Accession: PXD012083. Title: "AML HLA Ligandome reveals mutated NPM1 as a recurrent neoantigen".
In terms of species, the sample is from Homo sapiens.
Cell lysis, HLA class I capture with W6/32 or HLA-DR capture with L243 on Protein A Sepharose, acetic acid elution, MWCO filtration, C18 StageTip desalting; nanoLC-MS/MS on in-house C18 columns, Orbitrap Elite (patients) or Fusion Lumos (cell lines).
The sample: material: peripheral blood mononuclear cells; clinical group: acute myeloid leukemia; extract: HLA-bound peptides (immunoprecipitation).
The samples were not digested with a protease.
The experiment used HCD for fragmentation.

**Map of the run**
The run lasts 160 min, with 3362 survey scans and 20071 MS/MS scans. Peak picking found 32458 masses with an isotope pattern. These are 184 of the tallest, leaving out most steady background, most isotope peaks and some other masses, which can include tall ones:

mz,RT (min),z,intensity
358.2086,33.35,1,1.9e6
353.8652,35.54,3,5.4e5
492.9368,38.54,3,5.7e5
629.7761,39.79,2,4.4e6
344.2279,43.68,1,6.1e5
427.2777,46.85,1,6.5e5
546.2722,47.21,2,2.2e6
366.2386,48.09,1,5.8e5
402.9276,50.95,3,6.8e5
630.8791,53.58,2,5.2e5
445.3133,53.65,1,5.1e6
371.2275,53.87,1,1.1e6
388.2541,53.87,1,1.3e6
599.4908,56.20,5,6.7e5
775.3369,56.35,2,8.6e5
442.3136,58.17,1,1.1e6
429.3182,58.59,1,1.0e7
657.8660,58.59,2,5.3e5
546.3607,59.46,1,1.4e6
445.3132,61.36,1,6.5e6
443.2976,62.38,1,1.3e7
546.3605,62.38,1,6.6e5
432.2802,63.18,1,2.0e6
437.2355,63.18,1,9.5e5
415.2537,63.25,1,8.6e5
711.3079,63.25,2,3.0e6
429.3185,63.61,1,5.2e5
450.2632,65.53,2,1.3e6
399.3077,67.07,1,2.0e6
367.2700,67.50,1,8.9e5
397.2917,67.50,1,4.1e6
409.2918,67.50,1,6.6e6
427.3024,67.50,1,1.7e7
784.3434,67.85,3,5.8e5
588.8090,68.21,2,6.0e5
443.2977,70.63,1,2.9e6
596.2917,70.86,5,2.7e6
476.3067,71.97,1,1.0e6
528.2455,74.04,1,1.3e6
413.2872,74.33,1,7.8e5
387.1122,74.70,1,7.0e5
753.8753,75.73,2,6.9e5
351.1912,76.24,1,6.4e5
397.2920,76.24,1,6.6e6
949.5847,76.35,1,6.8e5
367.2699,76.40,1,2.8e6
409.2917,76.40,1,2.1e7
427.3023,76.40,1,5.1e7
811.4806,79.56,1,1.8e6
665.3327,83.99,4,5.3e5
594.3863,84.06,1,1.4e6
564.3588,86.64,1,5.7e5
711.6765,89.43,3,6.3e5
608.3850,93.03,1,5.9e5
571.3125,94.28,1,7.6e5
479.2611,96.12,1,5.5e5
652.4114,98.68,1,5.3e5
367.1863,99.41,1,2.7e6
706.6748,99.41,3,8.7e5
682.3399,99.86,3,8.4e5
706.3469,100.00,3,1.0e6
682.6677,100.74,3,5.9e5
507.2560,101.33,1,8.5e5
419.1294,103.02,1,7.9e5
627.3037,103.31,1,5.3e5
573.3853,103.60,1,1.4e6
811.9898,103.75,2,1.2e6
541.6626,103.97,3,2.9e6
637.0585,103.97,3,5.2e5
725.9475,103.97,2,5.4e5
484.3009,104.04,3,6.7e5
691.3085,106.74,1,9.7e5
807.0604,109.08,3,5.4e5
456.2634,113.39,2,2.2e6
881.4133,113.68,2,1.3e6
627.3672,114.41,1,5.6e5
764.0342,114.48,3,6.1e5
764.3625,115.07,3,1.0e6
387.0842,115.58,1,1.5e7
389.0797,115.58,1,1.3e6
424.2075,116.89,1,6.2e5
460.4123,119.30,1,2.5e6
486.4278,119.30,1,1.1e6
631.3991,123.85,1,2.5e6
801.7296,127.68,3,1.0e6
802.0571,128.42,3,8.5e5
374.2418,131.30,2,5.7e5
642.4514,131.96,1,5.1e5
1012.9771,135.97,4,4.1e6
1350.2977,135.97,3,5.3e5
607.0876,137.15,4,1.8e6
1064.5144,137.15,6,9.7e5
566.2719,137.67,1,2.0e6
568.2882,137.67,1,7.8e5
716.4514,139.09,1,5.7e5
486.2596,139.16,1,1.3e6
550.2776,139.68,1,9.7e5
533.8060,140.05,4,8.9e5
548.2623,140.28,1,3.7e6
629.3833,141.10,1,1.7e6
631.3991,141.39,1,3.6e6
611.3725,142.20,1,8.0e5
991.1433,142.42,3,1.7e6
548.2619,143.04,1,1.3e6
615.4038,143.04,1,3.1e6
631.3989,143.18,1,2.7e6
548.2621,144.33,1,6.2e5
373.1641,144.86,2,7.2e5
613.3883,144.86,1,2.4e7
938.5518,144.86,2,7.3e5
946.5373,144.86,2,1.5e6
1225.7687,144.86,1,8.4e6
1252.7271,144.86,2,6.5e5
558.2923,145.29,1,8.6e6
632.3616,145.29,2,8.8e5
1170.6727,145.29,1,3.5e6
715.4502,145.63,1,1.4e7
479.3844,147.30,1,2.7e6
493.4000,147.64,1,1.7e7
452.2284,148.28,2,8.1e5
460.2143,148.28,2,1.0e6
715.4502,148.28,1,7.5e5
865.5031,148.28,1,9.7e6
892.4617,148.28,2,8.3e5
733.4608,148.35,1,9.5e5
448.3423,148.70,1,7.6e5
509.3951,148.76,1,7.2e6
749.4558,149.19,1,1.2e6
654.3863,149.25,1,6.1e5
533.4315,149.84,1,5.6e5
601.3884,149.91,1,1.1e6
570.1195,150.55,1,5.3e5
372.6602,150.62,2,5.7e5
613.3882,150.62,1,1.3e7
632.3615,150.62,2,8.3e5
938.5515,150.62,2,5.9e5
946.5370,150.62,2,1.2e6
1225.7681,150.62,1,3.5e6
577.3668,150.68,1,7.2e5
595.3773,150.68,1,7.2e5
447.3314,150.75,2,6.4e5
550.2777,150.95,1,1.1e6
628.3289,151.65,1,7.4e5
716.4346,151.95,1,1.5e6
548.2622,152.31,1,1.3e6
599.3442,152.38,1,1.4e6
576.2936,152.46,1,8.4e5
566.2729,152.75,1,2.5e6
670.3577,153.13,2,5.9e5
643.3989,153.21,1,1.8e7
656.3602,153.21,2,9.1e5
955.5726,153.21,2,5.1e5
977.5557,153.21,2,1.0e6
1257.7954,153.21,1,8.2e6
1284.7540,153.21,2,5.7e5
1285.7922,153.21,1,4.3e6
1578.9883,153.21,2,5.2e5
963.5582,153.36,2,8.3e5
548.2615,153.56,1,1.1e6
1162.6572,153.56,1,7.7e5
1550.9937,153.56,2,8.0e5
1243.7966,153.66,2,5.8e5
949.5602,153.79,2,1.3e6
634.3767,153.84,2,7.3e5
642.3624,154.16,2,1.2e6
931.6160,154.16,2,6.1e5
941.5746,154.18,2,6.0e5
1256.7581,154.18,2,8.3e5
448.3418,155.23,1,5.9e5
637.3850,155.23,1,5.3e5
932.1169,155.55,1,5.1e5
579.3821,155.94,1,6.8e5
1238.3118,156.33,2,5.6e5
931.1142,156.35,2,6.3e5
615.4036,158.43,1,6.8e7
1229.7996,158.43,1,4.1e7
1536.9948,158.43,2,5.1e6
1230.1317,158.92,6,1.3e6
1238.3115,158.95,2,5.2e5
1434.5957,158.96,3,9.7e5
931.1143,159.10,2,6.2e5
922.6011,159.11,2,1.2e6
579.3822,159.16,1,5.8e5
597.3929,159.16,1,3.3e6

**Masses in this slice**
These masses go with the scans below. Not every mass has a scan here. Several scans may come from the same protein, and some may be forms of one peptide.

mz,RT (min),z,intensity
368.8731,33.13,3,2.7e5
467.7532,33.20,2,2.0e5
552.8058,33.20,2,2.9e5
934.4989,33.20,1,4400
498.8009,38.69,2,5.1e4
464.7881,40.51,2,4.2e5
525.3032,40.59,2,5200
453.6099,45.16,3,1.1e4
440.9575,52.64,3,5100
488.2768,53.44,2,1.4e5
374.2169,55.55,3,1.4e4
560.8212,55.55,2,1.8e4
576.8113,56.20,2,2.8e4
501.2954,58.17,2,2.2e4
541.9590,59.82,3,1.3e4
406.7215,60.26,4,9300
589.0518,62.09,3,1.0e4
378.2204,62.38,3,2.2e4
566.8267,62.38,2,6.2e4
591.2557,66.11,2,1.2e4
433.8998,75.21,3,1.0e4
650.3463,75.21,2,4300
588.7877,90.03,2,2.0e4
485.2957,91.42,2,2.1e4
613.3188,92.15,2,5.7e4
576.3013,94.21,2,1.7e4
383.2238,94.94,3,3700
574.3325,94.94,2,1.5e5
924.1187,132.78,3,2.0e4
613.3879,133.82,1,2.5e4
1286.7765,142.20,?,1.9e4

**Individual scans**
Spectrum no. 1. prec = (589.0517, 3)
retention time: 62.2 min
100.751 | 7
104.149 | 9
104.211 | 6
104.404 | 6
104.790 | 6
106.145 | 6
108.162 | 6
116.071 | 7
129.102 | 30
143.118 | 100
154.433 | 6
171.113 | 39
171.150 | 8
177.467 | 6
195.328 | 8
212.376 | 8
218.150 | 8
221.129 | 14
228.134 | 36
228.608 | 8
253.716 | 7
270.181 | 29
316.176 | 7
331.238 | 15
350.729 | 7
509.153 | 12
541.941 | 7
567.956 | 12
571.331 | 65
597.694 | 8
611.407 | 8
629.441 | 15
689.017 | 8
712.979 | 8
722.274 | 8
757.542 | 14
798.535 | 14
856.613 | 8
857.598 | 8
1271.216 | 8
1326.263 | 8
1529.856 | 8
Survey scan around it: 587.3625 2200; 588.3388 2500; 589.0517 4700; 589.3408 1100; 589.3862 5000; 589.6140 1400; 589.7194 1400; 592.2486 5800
Marked peaks: 218.150 = y2; 331.238 = y3; 629.441 = y6; 757.542 = y7; 856.613 = y8; 712.979 = y13^2; 171.113 = b2; 228.134 = b3; 129.102 = y1-18; 143.118 = a2
Peptide: AVGIVVNKQVKGKILAK
Conf.: 0.99
Source protein: Large ribosomal subunit protein eL21 (RPL21, P46778)

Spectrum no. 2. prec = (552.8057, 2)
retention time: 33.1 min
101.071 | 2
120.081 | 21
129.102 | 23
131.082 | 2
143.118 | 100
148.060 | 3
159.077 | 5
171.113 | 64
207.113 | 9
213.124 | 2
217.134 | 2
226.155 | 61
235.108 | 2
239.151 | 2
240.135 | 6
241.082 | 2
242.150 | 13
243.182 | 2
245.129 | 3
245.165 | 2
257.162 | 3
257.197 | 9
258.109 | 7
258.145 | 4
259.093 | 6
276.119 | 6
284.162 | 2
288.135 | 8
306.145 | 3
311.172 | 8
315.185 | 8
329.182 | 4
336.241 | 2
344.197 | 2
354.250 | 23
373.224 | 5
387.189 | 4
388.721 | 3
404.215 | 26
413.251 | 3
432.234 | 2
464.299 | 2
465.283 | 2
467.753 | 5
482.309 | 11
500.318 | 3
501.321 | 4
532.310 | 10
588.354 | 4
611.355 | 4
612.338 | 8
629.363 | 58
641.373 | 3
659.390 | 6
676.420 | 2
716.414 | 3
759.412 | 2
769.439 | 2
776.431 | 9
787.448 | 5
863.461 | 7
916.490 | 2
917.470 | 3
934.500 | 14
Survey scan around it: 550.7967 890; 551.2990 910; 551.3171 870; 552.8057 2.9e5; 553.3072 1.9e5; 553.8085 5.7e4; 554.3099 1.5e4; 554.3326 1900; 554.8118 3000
Marked peaks: 148.060 = y1; 276.119 = y2; 404.215 = y3; 532.310 = y4; 629.363 = y5; 315.185 = y5^2; 776.431 = y6; 388.721 = y6^2; 863.461 = y7; 432.234 = y7^2; 934.500 = y8; 467.753 = y8^2; 171.113 = b2; 242.150 = b3; 329.182 = b4; 258.109 = y2-18; 259.093 = y2-17; 387.189 = y3-17; 611.355 = y5-18; 612.338 = y5-17; 916.490 = y8-18; 917.470 = y8-17; 311.172 = b4-18; 143.118 = a2; 131.082 = internal AS-28; 159.077 = internal AS; 207.113 = internal SF-28; 217.134 = internal FP-28; 226.155 = internal PK; 235.108 = internal SF; 240.135 = internal VAS-18; 245.129 = internal FP; 257.162 = internal KQ; 257.197 = internal KK; 258.145 = internal VAS; 288.135 = internal ASF-18; 306.145 = internal ASF; 354.250 = internal PKK; 373.224 = internal FPK; 482.309 = internal PKKQ; 501.321 = internal FPKK; 101.071 = immonium Q; 120.081 = immonium F
Peptide: AVASFPKKQE
Conf.: 0.99
Source protein: Cytochrome c oxidase subunit 7A2, mitochondrial (COX7A2, P14406)

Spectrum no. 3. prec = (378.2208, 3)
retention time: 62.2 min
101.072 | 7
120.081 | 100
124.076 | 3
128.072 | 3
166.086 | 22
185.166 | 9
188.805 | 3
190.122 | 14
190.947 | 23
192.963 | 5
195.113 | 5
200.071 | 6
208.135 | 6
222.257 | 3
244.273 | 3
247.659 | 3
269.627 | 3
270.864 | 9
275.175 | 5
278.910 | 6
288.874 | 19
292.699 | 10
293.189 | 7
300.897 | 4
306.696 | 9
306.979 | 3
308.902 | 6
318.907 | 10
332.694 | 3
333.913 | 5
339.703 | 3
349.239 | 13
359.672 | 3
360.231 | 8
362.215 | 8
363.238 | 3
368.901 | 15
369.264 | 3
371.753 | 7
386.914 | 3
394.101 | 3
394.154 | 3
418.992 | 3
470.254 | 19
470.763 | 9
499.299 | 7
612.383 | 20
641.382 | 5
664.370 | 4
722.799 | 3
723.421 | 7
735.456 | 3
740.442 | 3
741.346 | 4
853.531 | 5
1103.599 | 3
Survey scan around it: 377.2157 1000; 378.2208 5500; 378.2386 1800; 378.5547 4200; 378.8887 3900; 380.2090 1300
Marked peaks: 166.086 = y1; 369.264 = b3; 612.383 = b5; 306.696 = b5^2; 363.238 = b6^2; 853.531 = b7; 185.166 = a2; 499.299 = internal VRKD; 101.072 = immonium Q; 120.081 = immonium F
Peptide: LVRKDLQNF
Conf.: 0.98
Source protein: Protein S100-A9 (S100A9, P06702)

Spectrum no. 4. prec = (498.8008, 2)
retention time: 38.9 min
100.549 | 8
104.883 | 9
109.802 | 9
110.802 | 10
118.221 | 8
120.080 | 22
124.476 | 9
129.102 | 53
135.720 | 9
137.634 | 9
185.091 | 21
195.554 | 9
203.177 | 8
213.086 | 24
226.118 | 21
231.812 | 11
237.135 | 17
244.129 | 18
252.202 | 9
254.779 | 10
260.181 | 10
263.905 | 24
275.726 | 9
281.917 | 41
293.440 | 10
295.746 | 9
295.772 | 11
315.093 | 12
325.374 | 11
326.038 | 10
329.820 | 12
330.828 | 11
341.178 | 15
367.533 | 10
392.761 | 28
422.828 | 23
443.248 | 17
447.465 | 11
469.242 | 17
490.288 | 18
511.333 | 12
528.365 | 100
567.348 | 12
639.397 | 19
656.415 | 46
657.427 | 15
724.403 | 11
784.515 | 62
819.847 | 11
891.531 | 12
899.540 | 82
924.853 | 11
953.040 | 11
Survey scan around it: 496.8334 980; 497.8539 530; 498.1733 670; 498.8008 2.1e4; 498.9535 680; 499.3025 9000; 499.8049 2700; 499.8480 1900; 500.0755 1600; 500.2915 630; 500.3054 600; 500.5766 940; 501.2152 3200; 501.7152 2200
Marked peaks: 528.365 = y4; 656.415 = y5; 784.515 = y6; 392.761 = y6^2; 899.540 = y7; 213.086 = b2; 341.178 = b3; 469.242 = b4; 129.102 = y1-18; 511.333 = y4-17; 639.397 = y5-17; 226.118 = b4-18^2; 185.091 = a2; 490.288 = p-17^2; 244.129 = internal DK
Peptide: PDKQPRKK
Conf.: 0.98
Source protein: Protein S100-A4 (S100A4, P26447)

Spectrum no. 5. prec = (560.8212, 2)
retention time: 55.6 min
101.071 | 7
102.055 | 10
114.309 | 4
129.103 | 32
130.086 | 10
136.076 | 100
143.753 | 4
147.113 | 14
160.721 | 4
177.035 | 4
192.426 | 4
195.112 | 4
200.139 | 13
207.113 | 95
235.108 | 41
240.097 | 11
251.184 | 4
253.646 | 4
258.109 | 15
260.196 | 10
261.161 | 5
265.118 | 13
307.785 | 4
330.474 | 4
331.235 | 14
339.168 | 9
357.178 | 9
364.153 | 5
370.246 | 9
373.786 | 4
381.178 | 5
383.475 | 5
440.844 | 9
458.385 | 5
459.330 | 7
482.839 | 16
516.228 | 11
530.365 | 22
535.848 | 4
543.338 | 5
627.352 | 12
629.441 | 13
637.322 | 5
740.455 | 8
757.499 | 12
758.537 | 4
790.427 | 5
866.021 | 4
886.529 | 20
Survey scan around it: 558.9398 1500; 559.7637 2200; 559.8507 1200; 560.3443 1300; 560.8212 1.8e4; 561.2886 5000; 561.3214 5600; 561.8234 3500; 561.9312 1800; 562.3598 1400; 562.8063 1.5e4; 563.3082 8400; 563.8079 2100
Marked peaks: 147.113 = y1; 260.196 = y2; 331.235 = y3; 459.330 = y4; 530.365 = y5; 629.441 = y6; 757.499 = y7; 886.529 = y8; 235.108 = b2; 364.153 = b3; 129.103 = y1-18; 130.086 = y1-17; 740.455 = y7-17; 207.113 = a2; 200.139 = internal AK; 240.097 = internal EQ-18; 258.109 = internal EQ; 339.168 = internal EQV-18; 357.178 = internal EQV; 370.246 = internal VAKA; 101.071 = immonium Q; 102.055 = immonium E; 136.076 = immonium Y
Peptide: AYEQVAKALK
Conf.: 0.99
Source protein: Chloride intracellular channel protein 1 (CLIC1, O00299)

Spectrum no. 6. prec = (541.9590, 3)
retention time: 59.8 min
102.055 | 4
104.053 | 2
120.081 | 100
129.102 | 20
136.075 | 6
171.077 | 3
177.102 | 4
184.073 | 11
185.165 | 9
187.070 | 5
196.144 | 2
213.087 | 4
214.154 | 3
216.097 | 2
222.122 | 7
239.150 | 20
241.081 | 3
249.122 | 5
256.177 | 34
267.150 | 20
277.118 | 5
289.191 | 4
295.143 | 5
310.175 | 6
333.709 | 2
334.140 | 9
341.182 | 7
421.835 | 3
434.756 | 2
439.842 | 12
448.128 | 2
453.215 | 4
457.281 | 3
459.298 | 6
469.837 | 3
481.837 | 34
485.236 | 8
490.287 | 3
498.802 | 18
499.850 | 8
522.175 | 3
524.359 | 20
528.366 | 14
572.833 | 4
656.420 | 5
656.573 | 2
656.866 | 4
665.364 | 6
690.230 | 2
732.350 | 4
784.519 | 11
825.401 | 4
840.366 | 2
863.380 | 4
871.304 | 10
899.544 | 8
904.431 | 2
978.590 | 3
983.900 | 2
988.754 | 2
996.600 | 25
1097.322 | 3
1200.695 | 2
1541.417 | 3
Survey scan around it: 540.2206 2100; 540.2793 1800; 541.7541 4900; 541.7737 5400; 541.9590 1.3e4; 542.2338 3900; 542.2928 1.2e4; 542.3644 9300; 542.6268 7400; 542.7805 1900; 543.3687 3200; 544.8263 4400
Against scan 4, the neutral mass is about 627.27 Da heavier. The peaks in common include scan 4's y4, y5, y6 and y7. Shifted by that mass: that scan's b2 to 840.366 (b7 here).
Marked peaks: 528.366 = y4; 656.420 = y5; 784.519 = y6; 899.544 = y7; 996.600 = y8; 498.802 = y8^2; 1200.695 = y10; 665.364 = y11^2; 295.143 = b2; 840.366 = b7; 129.102 = y1-18; 978.590 = y8-18; 490.287 = y8-17^2; 656.866 = y11-17^2; 267.150 = a2; 187.070 = internal EG; 213.087 = internal PD; 249.122 = internal FE-28; 277.118 = internal FE; 334.140 = internal FEG; 341.182 = internal PDK; 102.055 = immonium E; 120.081 = immonium F
Peptide: FFEGFPDKQPRKK
Conf.: 0.99
Source protein: Protein S100-A4 (S100A4, P26447)

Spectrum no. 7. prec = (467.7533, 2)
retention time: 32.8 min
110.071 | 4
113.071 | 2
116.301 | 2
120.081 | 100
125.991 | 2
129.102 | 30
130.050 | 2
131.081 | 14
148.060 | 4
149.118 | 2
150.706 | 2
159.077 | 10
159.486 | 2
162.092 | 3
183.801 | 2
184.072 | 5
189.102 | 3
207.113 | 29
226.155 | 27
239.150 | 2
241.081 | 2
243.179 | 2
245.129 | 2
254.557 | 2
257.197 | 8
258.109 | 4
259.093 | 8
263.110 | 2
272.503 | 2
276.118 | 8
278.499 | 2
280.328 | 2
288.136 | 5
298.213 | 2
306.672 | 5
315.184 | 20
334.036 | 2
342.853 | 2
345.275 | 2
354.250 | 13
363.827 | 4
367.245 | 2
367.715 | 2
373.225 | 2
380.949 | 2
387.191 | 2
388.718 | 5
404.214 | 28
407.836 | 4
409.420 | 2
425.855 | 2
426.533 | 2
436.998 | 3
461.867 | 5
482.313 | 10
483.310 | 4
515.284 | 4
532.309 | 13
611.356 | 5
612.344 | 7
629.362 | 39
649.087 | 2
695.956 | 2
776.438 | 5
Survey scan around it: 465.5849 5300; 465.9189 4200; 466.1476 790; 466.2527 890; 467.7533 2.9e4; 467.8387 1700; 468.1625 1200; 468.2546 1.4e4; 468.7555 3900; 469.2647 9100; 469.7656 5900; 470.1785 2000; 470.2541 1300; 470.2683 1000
Compared with scan 2, the neutral mass is about 170.10 Da lighter. Recurring here: that scan's y1, y2, y3, y4, y5, y5^2 and y6^2. Shifted by that mass: that scan's b4 to 159.077 (b2 here).
Marked peaks: 148.060 = y1; 276.118 = y2; 404.214 = y3; 532.309 = y4; 629.362 = y5; 315.184 = y5^2; 388.718 = y6^2; 159.077 = b2; 130.050 = y1-18; 258.109 = y2-18; 259.093 = y2-17; 387.191 = y3-17; 515.284 = y4-17; 611.356 = y5-18; 306.672 = y5-17^2; 288.136 = b3-18; 131.081 = a2; 226.155 = internal PK; 245.129 = internal FP; 257.197 = internal KK; 354.250 = internal PKK; 373.225 = internal FPK; 120.081 = immonium F
Peptide: ASFPKKQE
Conf.: 0.99
Source protein: Cytochrome c oxidase subunit 7A2, mitochondrial (COX7A2, P14406)

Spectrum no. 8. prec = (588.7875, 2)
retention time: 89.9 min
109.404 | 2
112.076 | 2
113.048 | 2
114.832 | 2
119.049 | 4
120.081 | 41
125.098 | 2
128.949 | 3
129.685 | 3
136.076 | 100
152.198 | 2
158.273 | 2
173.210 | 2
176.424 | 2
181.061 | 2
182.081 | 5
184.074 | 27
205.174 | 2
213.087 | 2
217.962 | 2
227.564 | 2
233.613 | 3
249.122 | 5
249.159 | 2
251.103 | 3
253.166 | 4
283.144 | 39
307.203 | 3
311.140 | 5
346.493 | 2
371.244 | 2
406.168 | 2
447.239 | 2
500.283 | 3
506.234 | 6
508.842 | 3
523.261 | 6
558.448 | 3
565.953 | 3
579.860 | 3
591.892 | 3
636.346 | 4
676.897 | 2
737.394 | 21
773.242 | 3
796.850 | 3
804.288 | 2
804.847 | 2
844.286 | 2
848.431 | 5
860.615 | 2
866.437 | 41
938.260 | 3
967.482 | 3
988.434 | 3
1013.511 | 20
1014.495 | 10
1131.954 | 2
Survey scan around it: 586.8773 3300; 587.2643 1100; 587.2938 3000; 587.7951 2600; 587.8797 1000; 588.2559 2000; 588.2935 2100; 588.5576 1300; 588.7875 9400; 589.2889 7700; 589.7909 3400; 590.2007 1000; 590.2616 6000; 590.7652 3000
Marked peaks: 182.081 = y1; 523.261 = y4; 636.346 = y5; 737.394 = y6; 866.437 = y7; 1013.511 = y8; 311.140 = b2; 506.234 = y4-17; 848.431 = y7-18; 283.144 = a2; 500.283 = internal ETLR; 120.081 = immonium F; 136.076 = immonium Y
Peptide: YFETLRQGY
Conf.: 0.99
Source protein: Diphosphoinositol polyphosphate phosphohydrolase 1 (NUDT3, O95989)

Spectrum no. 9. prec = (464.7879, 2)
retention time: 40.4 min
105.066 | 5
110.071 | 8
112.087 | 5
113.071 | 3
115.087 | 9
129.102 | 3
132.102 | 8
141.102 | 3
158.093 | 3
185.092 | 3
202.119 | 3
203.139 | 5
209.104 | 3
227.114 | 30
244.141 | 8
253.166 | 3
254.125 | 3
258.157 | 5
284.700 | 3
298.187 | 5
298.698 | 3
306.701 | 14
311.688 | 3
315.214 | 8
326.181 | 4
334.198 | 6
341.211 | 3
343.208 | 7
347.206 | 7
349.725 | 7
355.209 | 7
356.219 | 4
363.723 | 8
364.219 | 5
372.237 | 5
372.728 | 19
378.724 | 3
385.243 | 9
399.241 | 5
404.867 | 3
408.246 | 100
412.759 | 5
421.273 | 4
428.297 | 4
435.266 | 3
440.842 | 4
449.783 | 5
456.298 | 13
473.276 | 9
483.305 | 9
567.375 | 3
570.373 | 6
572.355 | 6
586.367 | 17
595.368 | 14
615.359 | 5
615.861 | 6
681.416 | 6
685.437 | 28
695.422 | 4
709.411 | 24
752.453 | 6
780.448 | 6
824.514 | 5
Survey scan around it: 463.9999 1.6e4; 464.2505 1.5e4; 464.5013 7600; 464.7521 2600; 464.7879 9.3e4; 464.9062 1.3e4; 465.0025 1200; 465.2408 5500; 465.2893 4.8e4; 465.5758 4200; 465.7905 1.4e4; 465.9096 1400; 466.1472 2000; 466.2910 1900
Marked peaks: 132.102 = y1; 203.139 = y2; 586.367 = y5; 685.437 = y6; 421.273 = y7^2; 244.141 = b2; 343.208 = b3; 456.298 = b4; 306.701 = b5^2; 363.723 = b6^2; 399.241 = b7^2; 824.514 = y7-17; 412.759 = y7-17^2; 227.114 = b2-17; 326.181 = b3-17; 595.368 = b5-17; 298.187 = b5-17^2; 709.411 = b6-17; 355.209 = b6-17^2; 780.448 = b7-17; 315.214 = a3; 428.297 = a4; 483.305 = internal VIRN; 112.087 = immonium R-17
Peptide: SRVIRNAL
Conf.: 0.99
Source protein: Nck-associated protein 1-like (NCKAP1L, P55160)

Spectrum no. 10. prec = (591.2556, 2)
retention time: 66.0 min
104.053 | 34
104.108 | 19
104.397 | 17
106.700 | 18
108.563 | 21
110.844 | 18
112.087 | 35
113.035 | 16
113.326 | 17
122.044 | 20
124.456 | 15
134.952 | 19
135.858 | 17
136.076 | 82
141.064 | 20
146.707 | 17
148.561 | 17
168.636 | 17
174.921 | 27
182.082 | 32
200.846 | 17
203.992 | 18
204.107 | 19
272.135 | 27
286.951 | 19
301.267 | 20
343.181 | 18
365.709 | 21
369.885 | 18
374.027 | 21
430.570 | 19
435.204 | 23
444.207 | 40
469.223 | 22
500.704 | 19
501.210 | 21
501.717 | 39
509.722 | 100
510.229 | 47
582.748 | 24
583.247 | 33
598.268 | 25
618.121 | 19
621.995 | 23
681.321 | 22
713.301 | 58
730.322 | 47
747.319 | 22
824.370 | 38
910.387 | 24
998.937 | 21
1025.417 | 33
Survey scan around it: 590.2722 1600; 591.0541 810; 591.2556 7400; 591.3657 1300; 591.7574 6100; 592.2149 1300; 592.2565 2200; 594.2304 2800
Marked peaks: 182.082 = y1; 469.223 = y3; 747.319 = y5; 910.387 = y6; 1025.417 = y7; 272.135 = b2; 435.204 = b3; 598.268 = b4; 713.301 = b5; 582.748 = p-17^2; 104.053 = immonium M; 112.087 = immonium R-17; 136.076 = immonium Y; 583.247 = p-17^2 13C
Peptide: RDYYDRMY
Conf.: 0.99
Source protein: Heterogeneous nuclear ribonucleoproteins C1/C2 (HNRNPC, P07910)

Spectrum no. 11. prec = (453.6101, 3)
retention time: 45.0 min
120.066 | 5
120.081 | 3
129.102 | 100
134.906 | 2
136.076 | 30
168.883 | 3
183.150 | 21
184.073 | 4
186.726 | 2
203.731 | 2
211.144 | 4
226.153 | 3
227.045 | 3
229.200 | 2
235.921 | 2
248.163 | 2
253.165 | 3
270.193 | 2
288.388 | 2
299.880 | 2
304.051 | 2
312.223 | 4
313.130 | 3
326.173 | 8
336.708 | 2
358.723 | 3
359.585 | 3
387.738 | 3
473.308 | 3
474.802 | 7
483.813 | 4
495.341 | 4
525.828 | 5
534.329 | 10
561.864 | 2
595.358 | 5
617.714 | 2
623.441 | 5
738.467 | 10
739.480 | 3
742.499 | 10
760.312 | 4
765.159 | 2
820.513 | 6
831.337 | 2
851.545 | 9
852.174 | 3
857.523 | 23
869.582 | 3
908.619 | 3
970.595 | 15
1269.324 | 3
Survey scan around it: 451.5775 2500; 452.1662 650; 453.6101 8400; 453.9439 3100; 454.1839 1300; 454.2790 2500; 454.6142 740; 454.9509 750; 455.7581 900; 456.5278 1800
Marked peaks: 120.066 = y1; 248.163 = y2; 473.308 = y4; 742.499 = y6; 857.523 = y7; 970.595 = y8; 534.329 = y9^2; 525.828 = y9-17^2; 326.173 = internal PLD; 495.341 = internal LRPK; 595.358 = internal PLDLR; 136.076 = immonium Y
Peptide: YKPLDLRPKKT
Conf.: 0.90

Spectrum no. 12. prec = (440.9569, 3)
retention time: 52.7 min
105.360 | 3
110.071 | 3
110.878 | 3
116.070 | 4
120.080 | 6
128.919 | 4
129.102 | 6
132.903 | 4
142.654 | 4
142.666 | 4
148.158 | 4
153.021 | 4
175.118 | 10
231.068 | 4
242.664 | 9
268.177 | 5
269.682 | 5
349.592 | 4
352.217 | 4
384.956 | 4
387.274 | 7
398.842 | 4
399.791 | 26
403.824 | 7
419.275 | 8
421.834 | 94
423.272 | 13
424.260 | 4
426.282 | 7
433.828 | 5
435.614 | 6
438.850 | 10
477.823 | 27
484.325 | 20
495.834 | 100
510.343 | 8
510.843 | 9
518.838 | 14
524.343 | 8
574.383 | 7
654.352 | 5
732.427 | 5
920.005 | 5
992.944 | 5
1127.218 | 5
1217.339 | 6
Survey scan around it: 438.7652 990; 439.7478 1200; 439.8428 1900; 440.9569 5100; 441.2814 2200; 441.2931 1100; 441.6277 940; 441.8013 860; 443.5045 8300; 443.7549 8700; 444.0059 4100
Marked peaks: 175.118 = y1; 387.274 = y3; 484.325 = y4; 242.664 = y4^2; 518.838 = y9^2; 269.682 = b4^2; 419.275 = b7^2; 524.343 = b9^2; 268.177 = b2-17
Peptide: KRPRVTVPLVR
Conf.: 0.99
Source protein: RNA-binding protein Raly (RALY, Q9UKM9)

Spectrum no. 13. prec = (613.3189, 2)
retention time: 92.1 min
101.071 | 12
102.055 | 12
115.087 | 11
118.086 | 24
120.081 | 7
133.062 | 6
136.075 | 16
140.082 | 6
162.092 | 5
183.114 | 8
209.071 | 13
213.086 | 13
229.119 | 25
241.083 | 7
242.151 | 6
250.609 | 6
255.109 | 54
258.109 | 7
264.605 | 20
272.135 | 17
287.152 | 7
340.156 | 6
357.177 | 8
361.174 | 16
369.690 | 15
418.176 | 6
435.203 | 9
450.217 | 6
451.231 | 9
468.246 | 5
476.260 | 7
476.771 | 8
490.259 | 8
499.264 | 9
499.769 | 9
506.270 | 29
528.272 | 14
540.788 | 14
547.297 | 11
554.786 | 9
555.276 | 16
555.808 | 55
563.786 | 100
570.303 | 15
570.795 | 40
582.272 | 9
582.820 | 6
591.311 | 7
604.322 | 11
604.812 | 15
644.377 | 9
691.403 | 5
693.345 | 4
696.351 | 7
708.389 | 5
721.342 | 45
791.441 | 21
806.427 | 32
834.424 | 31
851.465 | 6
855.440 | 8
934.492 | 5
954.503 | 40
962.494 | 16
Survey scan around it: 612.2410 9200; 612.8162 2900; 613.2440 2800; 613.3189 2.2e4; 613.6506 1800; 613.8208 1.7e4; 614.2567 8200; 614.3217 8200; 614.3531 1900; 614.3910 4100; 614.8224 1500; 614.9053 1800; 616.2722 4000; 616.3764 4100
Marked peaks: 118.086 = y1; 644.377 = y5; 791.441 = y6; 954.503 = y7; 555.808 = y8^2; 272.135 = b2; 435.203 = b3; 582.272 = b4; 369.690 = b5^2; 851.465 = b6; 490.259 = b7^2; 554.786 = b8^2; 229.119 = y2-18; 357.177 = y3-18; 547.297 = y8-17^2; 255.109 = b2-17; 418.176 = b3-17; 721.342 = b5-17; 361.174 = b5-17^2; 834.424 = b6-17; 962.494 = b7-17; 604.322 = p-18^2; 604.812 = p-17^2; 242.151 = internal IQ; 258.109 = internal QE; 101.071 = immonium Q; 102.055 = immonium E; 120.081 = immonium F; 136.075 = immonium Y
Peptide: DRYFRIQEV
Conf.: 0.99
Source protein: Large ribosomal subunit protein bL20m (MRPL20, Q9BYC9)

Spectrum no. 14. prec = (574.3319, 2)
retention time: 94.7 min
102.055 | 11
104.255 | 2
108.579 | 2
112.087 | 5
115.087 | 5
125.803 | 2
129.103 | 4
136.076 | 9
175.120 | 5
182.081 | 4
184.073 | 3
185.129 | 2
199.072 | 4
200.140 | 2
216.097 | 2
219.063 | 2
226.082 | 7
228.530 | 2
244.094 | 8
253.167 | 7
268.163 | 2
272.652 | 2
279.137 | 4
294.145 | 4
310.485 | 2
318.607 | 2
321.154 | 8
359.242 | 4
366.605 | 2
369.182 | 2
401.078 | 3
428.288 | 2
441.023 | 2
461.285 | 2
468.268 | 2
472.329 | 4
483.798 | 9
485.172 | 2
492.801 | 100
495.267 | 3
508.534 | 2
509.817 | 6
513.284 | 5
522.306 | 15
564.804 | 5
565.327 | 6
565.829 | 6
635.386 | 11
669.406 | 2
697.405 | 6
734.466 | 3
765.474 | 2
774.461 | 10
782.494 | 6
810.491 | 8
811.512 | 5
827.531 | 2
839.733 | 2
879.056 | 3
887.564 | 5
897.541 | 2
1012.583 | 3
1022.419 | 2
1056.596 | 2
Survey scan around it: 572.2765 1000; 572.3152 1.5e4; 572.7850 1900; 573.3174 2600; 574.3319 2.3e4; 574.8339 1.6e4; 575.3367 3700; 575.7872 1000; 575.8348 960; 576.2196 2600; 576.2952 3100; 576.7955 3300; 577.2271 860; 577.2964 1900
Marked peaks: 182.081 = y1; 522.306 = y4; 635.386 = y5; 509.817 = y8^2; 244.094 = b2; 513.284 = b4; 697.405 = b6; 810.491 = b7; 483.798 = b8^2; 321.154 = y2-17; 774.461 = y6-17; 887.564 = y7-17; 226.082 = b2-18; 495.267 = b4-18; 102.055 = a1; 216.097 = a2; 669.406 = a6; 782.494 = a7; 565.327 = p-18^2; 565.829 = p-17^2; 112.087 = immonium R-17; 136.076 = immonium Y
Peptide: ENLRIALRY
Conf.: 0.99
Source protein: Putative HLA class I histocompatibility antigen, alpha chain H (HLA-H, P01893)

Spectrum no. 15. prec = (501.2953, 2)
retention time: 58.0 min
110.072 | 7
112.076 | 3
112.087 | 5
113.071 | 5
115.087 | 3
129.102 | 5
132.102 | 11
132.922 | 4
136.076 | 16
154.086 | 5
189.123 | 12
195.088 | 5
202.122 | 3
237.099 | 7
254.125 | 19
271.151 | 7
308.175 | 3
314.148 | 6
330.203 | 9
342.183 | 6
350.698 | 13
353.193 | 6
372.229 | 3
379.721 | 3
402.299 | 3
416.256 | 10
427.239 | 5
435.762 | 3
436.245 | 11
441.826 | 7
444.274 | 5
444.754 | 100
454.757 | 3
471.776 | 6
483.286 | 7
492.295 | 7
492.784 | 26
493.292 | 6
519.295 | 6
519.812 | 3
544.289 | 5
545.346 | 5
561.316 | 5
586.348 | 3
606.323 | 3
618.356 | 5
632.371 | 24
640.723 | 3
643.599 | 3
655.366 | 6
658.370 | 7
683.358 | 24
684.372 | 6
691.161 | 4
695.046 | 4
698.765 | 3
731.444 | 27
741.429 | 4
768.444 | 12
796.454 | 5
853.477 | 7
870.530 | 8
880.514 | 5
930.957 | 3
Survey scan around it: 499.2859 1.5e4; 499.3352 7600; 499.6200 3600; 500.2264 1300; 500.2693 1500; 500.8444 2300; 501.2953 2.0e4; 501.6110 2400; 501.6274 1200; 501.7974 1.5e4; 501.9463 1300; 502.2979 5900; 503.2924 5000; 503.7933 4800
Marked peaks: 132.102 = y1; 189.123 = y2; 545.346 = y5; 632.371 = y6; 731.444 = y7; 444.274 = y8^2; 271.151 = b2; 544.289 = b5; 350.698 = b6^2; 308.175 = y6-17^2; 870.530 = y8-17; 435.762 = y8-17^2; 254.125 = b2-17; 353.193 = b3-17; 683.358 = b6-17; 342.183 = b6-17^2; 796.454 = b7-17; 853.477 = b8-17; 427.239 = b8-17^2; 492.295 = p-18^2; 492.784 = p-17^2; 112.087 = immonium R-17
Peptide: NRVSSRLGL
Conf.: 0.99
Source protein: Origin recognition complex subunit 1 (ORC1, Q13415)

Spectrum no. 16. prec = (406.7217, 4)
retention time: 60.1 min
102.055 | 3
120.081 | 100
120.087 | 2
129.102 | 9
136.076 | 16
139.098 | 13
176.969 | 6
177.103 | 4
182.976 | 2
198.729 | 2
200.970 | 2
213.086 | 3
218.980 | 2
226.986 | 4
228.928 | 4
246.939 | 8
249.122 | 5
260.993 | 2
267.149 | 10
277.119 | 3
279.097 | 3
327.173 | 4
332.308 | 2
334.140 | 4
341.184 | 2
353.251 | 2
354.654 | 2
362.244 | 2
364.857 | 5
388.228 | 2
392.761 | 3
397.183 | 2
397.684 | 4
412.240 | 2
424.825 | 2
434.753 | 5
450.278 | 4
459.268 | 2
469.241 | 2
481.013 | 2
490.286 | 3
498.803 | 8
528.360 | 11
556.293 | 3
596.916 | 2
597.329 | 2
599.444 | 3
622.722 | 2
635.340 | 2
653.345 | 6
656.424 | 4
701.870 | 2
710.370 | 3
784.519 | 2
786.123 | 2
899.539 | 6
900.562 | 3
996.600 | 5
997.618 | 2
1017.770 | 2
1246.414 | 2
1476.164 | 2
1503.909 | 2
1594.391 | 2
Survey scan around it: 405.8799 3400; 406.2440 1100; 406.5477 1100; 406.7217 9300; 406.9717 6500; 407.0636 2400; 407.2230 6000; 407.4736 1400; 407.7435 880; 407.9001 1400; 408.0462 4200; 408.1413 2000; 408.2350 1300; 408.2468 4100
The same neutral mass as scan 6, in a different charge state and at about the same time. Shared peaks include that scan's y4, y5, y6, y7, y8 and y8^2.
Marked peaks: 528.360 = y4; 656.424 = y5; 784.519 = y6; 392.761 = y6^2; 899.539 = y7; 450.278 = y7^2; 996.600 = y8; 498.803 = y8^2; 129.102 = y1-18; 490.286 = y8-17^2; 267.149 = a2; 213.086 = internal PD; 249.122 = internal FE-28; 277.119 = internal FE; 334.140 = internal FEG; 341.184 = internal PDK; 469.241 = internal PDKQ; 102.055 = immonium E; 120.081 = immonium F
Peptide: FFEGFPDKQPRKK
Conf.: 0.90
Source protein: Protein S100-A4 (S100A4, P26447)

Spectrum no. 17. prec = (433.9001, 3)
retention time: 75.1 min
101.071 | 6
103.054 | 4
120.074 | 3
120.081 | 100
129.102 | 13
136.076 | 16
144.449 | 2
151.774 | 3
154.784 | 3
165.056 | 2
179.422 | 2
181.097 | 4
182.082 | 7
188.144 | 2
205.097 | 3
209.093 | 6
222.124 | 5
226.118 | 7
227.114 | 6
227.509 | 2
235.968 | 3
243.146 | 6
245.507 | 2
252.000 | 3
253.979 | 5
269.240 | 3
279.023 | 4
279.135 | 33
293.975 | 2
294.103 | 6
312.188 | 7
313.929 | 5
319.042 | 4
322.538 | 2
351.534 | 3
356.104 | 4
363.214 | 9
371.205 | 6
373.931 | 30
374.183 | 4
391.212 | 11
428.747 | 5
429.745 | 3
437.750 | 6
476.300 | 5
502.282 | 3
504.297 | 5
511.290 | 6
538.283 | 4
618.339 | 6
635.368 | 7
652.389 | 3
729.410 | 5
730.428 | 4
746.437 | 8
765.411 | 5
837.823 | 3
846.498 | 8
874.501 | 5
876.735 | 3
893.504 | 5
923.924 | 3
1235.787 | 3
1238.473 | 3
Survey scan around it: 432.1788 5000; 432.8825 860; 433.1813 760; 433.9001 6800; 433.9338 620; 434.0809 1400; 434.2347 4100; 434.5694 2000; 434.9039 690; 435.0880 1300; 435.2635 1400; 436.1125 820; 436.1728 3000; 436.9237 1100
Marked peaks: 182.082 = y1; 279.135 = y2; 391.212 = b3; 538.283 = b4; 765.411 = b6; 893.504 = b7; 511.290 = b8^2; 374.183 = b3-17; 502.282 = b8-18^2; 363.214 = a3; 226.118 = internal QP; 243.146 = internal NK; 371.205 = internal NKQ; 504.297 = internal SRFL; 101.071 = immonium Q; 120.081 = immonium F; 136.076 = immonium Y
Peptide: FSRFLNKQPY
Conf.: 0.99
Source protein: Lysosomal protective protein (CTSA, P10619)

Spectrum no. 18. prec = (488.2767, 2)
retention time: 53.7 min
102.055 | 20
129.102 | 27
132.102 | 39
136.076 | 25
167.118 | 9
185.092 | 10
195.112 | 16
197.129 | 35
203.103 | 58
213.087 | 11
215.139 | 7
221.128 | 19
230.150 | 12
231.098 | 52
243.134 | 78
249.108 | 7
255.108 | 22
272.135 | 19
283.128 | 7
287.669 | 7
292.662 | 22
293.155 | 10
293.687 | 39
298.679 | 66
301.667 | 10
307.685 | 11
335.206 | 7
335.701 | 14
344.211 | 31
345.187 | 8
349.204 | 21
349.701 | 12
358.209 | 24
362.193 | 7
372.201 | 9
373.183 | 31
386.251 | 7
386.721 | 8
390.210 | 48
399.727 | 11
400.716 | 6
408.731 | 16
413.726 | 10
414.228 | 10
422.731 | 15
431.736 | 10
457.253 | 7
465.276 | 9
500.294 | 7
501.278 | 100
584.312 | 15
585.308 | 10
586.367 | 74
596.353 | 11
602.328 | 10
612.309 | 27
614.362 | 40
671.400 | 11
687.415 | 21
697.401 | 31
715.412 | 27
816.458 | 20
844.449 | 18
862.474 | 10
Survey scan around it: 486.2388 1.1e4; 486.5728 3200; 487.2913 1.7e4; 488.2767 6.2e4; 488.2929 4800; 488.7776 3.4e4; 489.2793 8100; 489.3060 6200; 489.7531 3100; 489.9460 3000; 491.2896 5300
Marked peaks: 132.102 = y1; 362.193 = y3; 272.135 = b2; 373.183 = b3; 501.278 = b4; 614.362 = b5; 307.685 = b5^2; 715.412 = b6; 358.209 = b6^2; 844.449 = b7; 422.731 = b7^2; 243.134 = y2-18; 255.108 = b2-17; 596.353 = b5-18; 298.679 = b5-18^2; 697.401 = b6-18; 349.204 = b6-18^2; 413.726 = b7-18^2; 345.187 = a3; 586.367 = a5; 687.415 = a6; 816.458 = a7; 197.129 = internal IT-18; 203.103 = internal TE-28; 213.087 = internal TE-18; 215.139 = internal IT; 230.150 = internal TK; 231.098 = internal TE; 386.251 = internal RTK; 102.055 = immonium E
Peptide: DRTKITEL
Conf.: 0.99
Source protein: Cohesin subunit SA-2 (STAG2, Q8N3U4)

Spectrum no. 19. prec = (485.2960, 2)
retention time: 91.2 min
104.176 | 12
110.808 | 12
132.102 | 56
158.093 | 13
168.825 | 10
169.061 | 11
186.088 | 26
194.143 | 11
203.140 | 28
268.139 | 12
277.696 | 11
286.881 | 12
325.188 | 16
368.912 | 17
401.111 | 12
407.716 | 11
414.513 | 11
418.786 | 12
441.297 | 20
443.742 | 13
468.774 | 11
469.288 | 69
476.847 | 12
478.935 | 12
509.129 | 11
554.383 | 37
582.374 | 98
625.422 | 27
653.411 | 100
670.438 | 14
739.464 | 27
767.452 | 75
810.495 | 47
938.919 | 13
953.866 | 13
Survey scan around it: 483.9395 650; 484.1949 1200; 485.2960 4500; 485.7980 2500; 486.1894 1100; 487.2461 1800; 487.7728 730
Marked peaks: 132.102 = y1; 203.140 = y2; 469.288 = b4; 582.374 = b5; 653.411 = b6; 767.452 = b7; 268.139 = b2-17; 441.297 = a4; 739.464 = a7; 158.093 = internal AN-28; 186.088 = internal AN
Peptide: QRALLANAL
Conf.: 0.99
Source protein: Transmembrane protein 33 (TMEM33, P57088)

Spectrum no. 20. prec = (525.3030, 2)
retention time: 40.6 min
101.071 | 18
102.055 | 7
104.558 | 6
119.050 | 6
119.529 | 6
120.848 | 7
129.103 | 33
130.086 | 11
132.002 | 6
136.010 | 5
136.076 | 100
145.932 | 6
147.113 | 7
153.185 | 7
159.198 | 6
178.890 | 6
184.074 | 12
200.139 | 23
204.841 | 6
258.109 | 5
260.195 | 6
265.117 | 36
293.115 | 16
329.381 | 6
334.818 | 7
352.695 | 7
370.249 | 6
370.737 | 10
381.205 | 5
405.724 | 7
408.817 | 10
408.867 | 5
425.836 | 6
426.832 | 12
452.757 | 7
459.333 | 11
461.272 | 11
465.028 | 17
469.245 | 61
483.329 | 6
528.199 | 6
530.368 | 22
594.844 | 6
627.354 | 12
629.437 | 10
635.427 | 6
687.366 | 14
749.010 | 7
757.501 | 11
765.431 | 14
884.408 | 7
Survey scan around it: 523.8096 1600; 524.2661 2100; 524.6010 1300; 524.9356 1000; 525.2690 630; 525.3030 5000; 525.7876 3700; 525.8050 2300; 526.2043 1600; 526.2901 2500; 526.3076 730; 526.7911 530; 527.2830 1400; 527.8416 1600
Compared with scan 5, the neutral mass is about 71.04 Da lighter. Shared peaks include that scan's y1, y2, y4, y5, y6 and y7. Shifted by that mass: that scan's b3 to 293.115 (b2 here).
Marked peaks: 147.113 = y1; 260.195 = y2; 459.333 = y4; 530.368 = y5; 629.437 = y6; 757.501 = y7; 293.115 = b2; 129.103 = y1-18; 130.086 = y1-17; 370.737 = y7-17^2; 265.117 = a2; 370.249 = internal VAKA; 101.071 = immonium Q; 102.055 = immonium E; 136.076 = immonium Y
Peptide: YEQVAKALK
Conf.: 0.99
Source protein: Chloride intracellular channel protein 1 (CLIC1, O00299)

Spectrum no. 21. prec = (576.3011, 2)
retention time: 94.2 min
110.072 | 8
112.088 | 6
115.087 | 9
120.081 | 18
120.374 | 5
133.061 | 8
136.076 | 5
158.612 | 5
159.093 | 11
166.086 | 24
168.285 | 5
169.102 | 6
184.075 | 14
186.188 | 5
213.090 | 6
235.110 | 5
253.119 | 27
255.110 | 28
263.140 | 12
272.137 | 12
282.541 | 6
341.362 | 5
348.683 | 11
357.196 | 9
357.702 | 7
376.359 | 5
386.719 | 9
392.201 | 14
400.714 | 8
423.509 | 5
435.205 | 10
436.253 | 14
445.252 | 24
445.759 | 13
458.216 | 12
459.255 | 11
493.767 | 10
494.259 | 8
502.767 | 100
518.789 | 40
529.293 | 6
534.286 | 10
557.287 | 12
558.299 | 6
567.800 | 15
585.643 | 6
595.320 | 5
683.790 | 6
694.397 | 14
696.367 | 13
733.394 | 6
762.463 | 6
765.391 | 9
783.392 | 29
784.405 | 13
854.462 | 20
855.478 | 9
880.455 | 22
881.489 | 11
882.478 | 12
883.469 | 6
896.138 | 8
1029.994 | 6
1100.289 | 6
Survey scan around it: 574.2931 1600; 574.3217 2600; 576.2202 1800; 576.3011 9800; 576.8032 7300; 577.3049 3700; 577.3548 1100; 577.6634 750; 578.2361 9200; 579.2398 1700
Marked peaks: 166.086 = y1; 253.119 = y2; 595.320 = y5; 694.397 = y6; 880.455 = y7; 518.789 = y8^2; 272.137 = b2; 458.216 = b3; 557.287 = b4; 357.196 = b5^2; 400.714 = b6^2; 493.767 = b8^2; 235.110 = y2-18; 255.110 = b2-17; 696.367 = b5-17; 348.683 = b5-17^2; 783.392 = b6-17; 392.201 = b6-17^2; 881.489 = b7-18; 529.293 = a4; 112.088 = immonium R-17; 120.081 = immonium F; 159.093 = immonium W
Peptide: DRWVRSVSF
Conf.: 0.99
Source protein: WD repeat and SOCS box-containing protein 1 (WSB1, Q9Y6I7)

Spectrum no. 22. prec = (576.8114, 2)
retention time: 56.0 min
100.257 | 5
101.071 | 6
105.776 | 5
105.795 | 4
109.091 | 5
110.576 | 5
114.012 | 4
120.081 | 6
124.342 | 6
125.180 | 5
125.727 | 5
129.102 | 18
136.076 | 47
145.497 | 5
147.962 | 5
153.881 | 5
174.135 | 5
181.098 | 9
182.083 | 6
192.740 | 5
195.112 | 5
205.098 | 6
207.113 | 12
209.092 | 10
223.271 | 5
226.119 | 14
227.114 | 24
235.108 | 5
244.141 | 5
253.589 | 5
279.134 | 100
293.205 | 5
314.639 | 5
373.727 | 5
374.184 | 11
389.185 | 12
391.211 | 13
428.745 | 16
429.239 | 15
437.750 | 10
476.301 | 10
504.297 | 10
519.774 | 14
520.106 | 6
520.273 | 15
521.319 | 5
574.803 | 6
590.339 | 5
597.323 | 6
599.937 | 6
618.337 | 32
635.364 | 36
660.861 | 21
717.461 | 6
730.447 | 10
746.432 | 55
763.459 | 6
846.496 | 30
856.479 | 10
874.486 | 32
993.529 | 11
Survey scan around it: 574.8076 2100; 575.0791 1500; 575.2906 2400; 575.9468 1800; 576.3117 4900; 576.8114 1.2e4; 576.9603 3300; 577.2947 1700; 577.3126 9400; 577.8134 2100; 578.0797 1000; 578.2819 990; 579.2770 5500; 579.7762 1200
Relative to scan 17, the neutral mass is about 147.07 Da lighter. The peaks in common include that scan's y1 and y2. Moved by the same mass, divided by the ion's charge: scan 17's b3 to 244.141 (b2 here), b4 to 391.211 (b3 here), b6 to 618.337 (b5 here), b7 to 746.432 (b6 here), b8^2 to 437.750 (b7^2 here).
Marked peaks: 182.083 = y1; 279.134 = y2; 244.141 = b2; 391.211 = b3; 504.297 = b4; 618.337 = b5; 746.432 = b6; 874.486 = b7; 437.750 = b7^2; 389.185 = y3-18; 227.114 = b2-17; 374.184 = b3-17; 856.479 = b7-18; 428.745 = b7-18^2; 429.239 = b7-17^2; 476.301 = a4; 590.339 = a5; 846.496 = a7; 226.119 = internal QP; 101.071 = immonium Q; 120.081 = immonium F; 136.076 = immonium Y
Peptide: SRFLNKQPY
Conf.: 0.99
Source protein: Lysosomal protective protein (CTSA, P10619)

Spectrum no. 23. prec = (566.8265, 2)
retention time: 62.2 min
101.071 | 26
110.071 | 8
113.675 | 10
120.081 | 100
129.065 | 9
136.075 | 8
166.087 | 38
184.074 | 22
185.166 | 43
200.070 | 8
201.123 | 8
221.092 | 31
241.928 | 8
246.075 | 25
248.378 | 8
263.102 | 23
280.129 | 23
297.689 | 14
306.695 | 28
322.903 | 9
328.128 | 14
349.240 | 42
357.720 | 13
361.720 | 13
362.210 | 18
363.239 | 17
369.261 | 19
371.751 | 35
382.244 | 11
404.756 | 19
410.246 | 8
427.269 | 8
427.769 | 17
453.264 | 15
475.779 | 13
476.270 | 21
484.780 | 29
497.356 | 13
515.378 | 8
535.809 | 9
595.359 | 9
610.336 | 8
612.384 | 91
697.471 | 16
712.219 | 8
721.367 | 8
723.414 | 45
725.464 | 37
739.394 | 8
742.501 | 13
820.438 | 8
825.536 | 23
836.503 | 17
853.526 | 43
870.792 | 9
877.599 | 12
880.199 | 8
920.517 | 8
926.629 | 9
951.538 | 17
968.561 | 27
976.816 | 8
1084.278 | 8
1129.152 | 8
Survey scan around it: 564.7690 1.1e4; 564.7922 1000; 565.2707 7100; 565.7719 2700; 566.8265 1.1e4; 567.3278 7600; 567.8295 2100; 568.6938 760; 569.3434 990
The same neutral mass as scan 3, in a different charge state and at about the same time. The peaks in common include that scan's b3, b5, b5^2, b6^2, b7 and y1.
Marked peaks: 166.087 = y1; 280.129 = y2; 369.261 = b3; 497.356 = b4; 612.384 = b5; 306.695 = b5^2; 725.464 = b6; 363.239 = b6^2; 853.526 = b7; 427.269 = b7^2; 263.102 = y2-17; 595.359 = b5-17; 297.689 = b5-18^2; 836.503 = b7-17; 475.779 = b8-17^2; 185.166 = a2; 697.471 = a6; 825.536 = a7; 101.071 = immonium Q; 120.081 = immonium F
Peptide: LVRKDLQNF
Conf.: 0.99
Source protein: Protein S100-A9 (S100A9, P06702)

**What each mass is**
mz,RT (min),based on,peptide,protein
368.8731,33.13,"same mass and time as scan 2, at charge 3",AVASFPKKQE,COX7A2
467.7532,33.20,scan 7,ASFPKKQE,COX7A2
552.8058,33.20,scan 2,AVASFPKKQE,COX7A2
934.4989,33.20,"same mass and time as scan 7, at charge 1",ASFPKKQE,COX7A2
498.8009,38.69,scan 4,PDKQPRKK,S100A4
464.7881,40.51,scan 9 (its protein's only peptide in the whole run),SRVIRNAL,NCKAP1L (rests on one peptide)
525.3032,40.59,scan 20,YEQVAKALK,CLIC1
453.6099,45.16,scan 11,YKPLDLRPKKT,-
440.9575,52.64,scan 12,KRPRVTVPLVR,RALY
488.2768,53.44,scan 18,DRTKITEL,STAG2
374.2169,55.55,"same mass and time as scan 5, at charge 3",AYEQVAKALK,CLIC1
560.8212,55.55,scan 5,AYEQVAKALK,CLIC1
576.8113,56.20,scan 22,SRFLNKQPY,CTSA
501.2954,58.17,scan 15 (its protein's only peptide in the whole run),NRVSSRLGL,ORC1 (rests on one peptide)
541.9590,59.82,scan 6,FFEGFPDKQPRKK,S100A4
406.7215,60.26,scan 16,FFEGFPDKQPRKK,S100A4
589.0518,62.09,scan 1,AVGIVVNKQVKGKILAK,RPL21
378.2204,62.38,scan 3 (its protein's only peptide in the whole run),LVRKDLQNF,S100A9 (rests on one peptide)
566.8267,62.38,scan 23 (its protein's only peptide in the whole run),LVRKDLQNF,S100A9 (rests on one peptide)
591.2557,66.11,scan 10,RDYYDRMY,HNRNPC
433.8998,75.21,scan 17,FSRFLNKQPY,CTSA
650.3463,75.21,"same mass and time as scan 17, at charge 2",FSRFLNKQPY,CTSA
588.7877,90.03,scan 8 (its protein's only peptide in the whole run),YFETLRQGY,NUDT3 (rests on one peptide)
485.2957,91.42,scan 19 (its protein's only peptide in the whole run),QRALLANAL,TMEM33 (rests on one peptide)
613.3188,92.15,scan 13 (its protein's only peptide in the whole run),DRYFRIQEV,MRPL20 (rests on one peptide)
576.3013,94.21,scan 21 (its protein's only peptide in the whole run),DRWVRSVSF,WSB1 (rests on one peptide)
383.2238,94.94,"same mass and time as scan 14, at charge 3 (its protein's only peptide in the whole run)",ENLRIALRY,HLA-H (rests on one peptide)
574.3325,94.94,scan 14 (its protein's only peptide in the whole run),ENLRIALRY,HLA-H (rests on one peptide)
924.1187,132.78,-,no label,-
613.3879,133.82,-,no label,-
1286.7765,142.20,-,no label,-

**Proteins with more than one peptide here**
- Scans 2 and 7: 2 peptides of Cytochrome c oxidase subunit 7A2, mitochondrial (COX7A2, P14406). These scans cover residues 74-83 of its 83 residues.
- Scans 4, 6 and 16: 2 peptides of Protein S100-A4 (S100A4, P26447). These scans cover residues 89-101 of its 101 residues.
- Scans 5 and 20: 2 peptides of Chloride intracellular channel protein 1 (CLIC1, O00299). These scans cover residues 232-241 of its 241 residues.
- Scans 17 and 22: 2 peptides of Lysosomal protective protein (CTSA, P10619). These scans cover residues 471-480 of its 480 residues.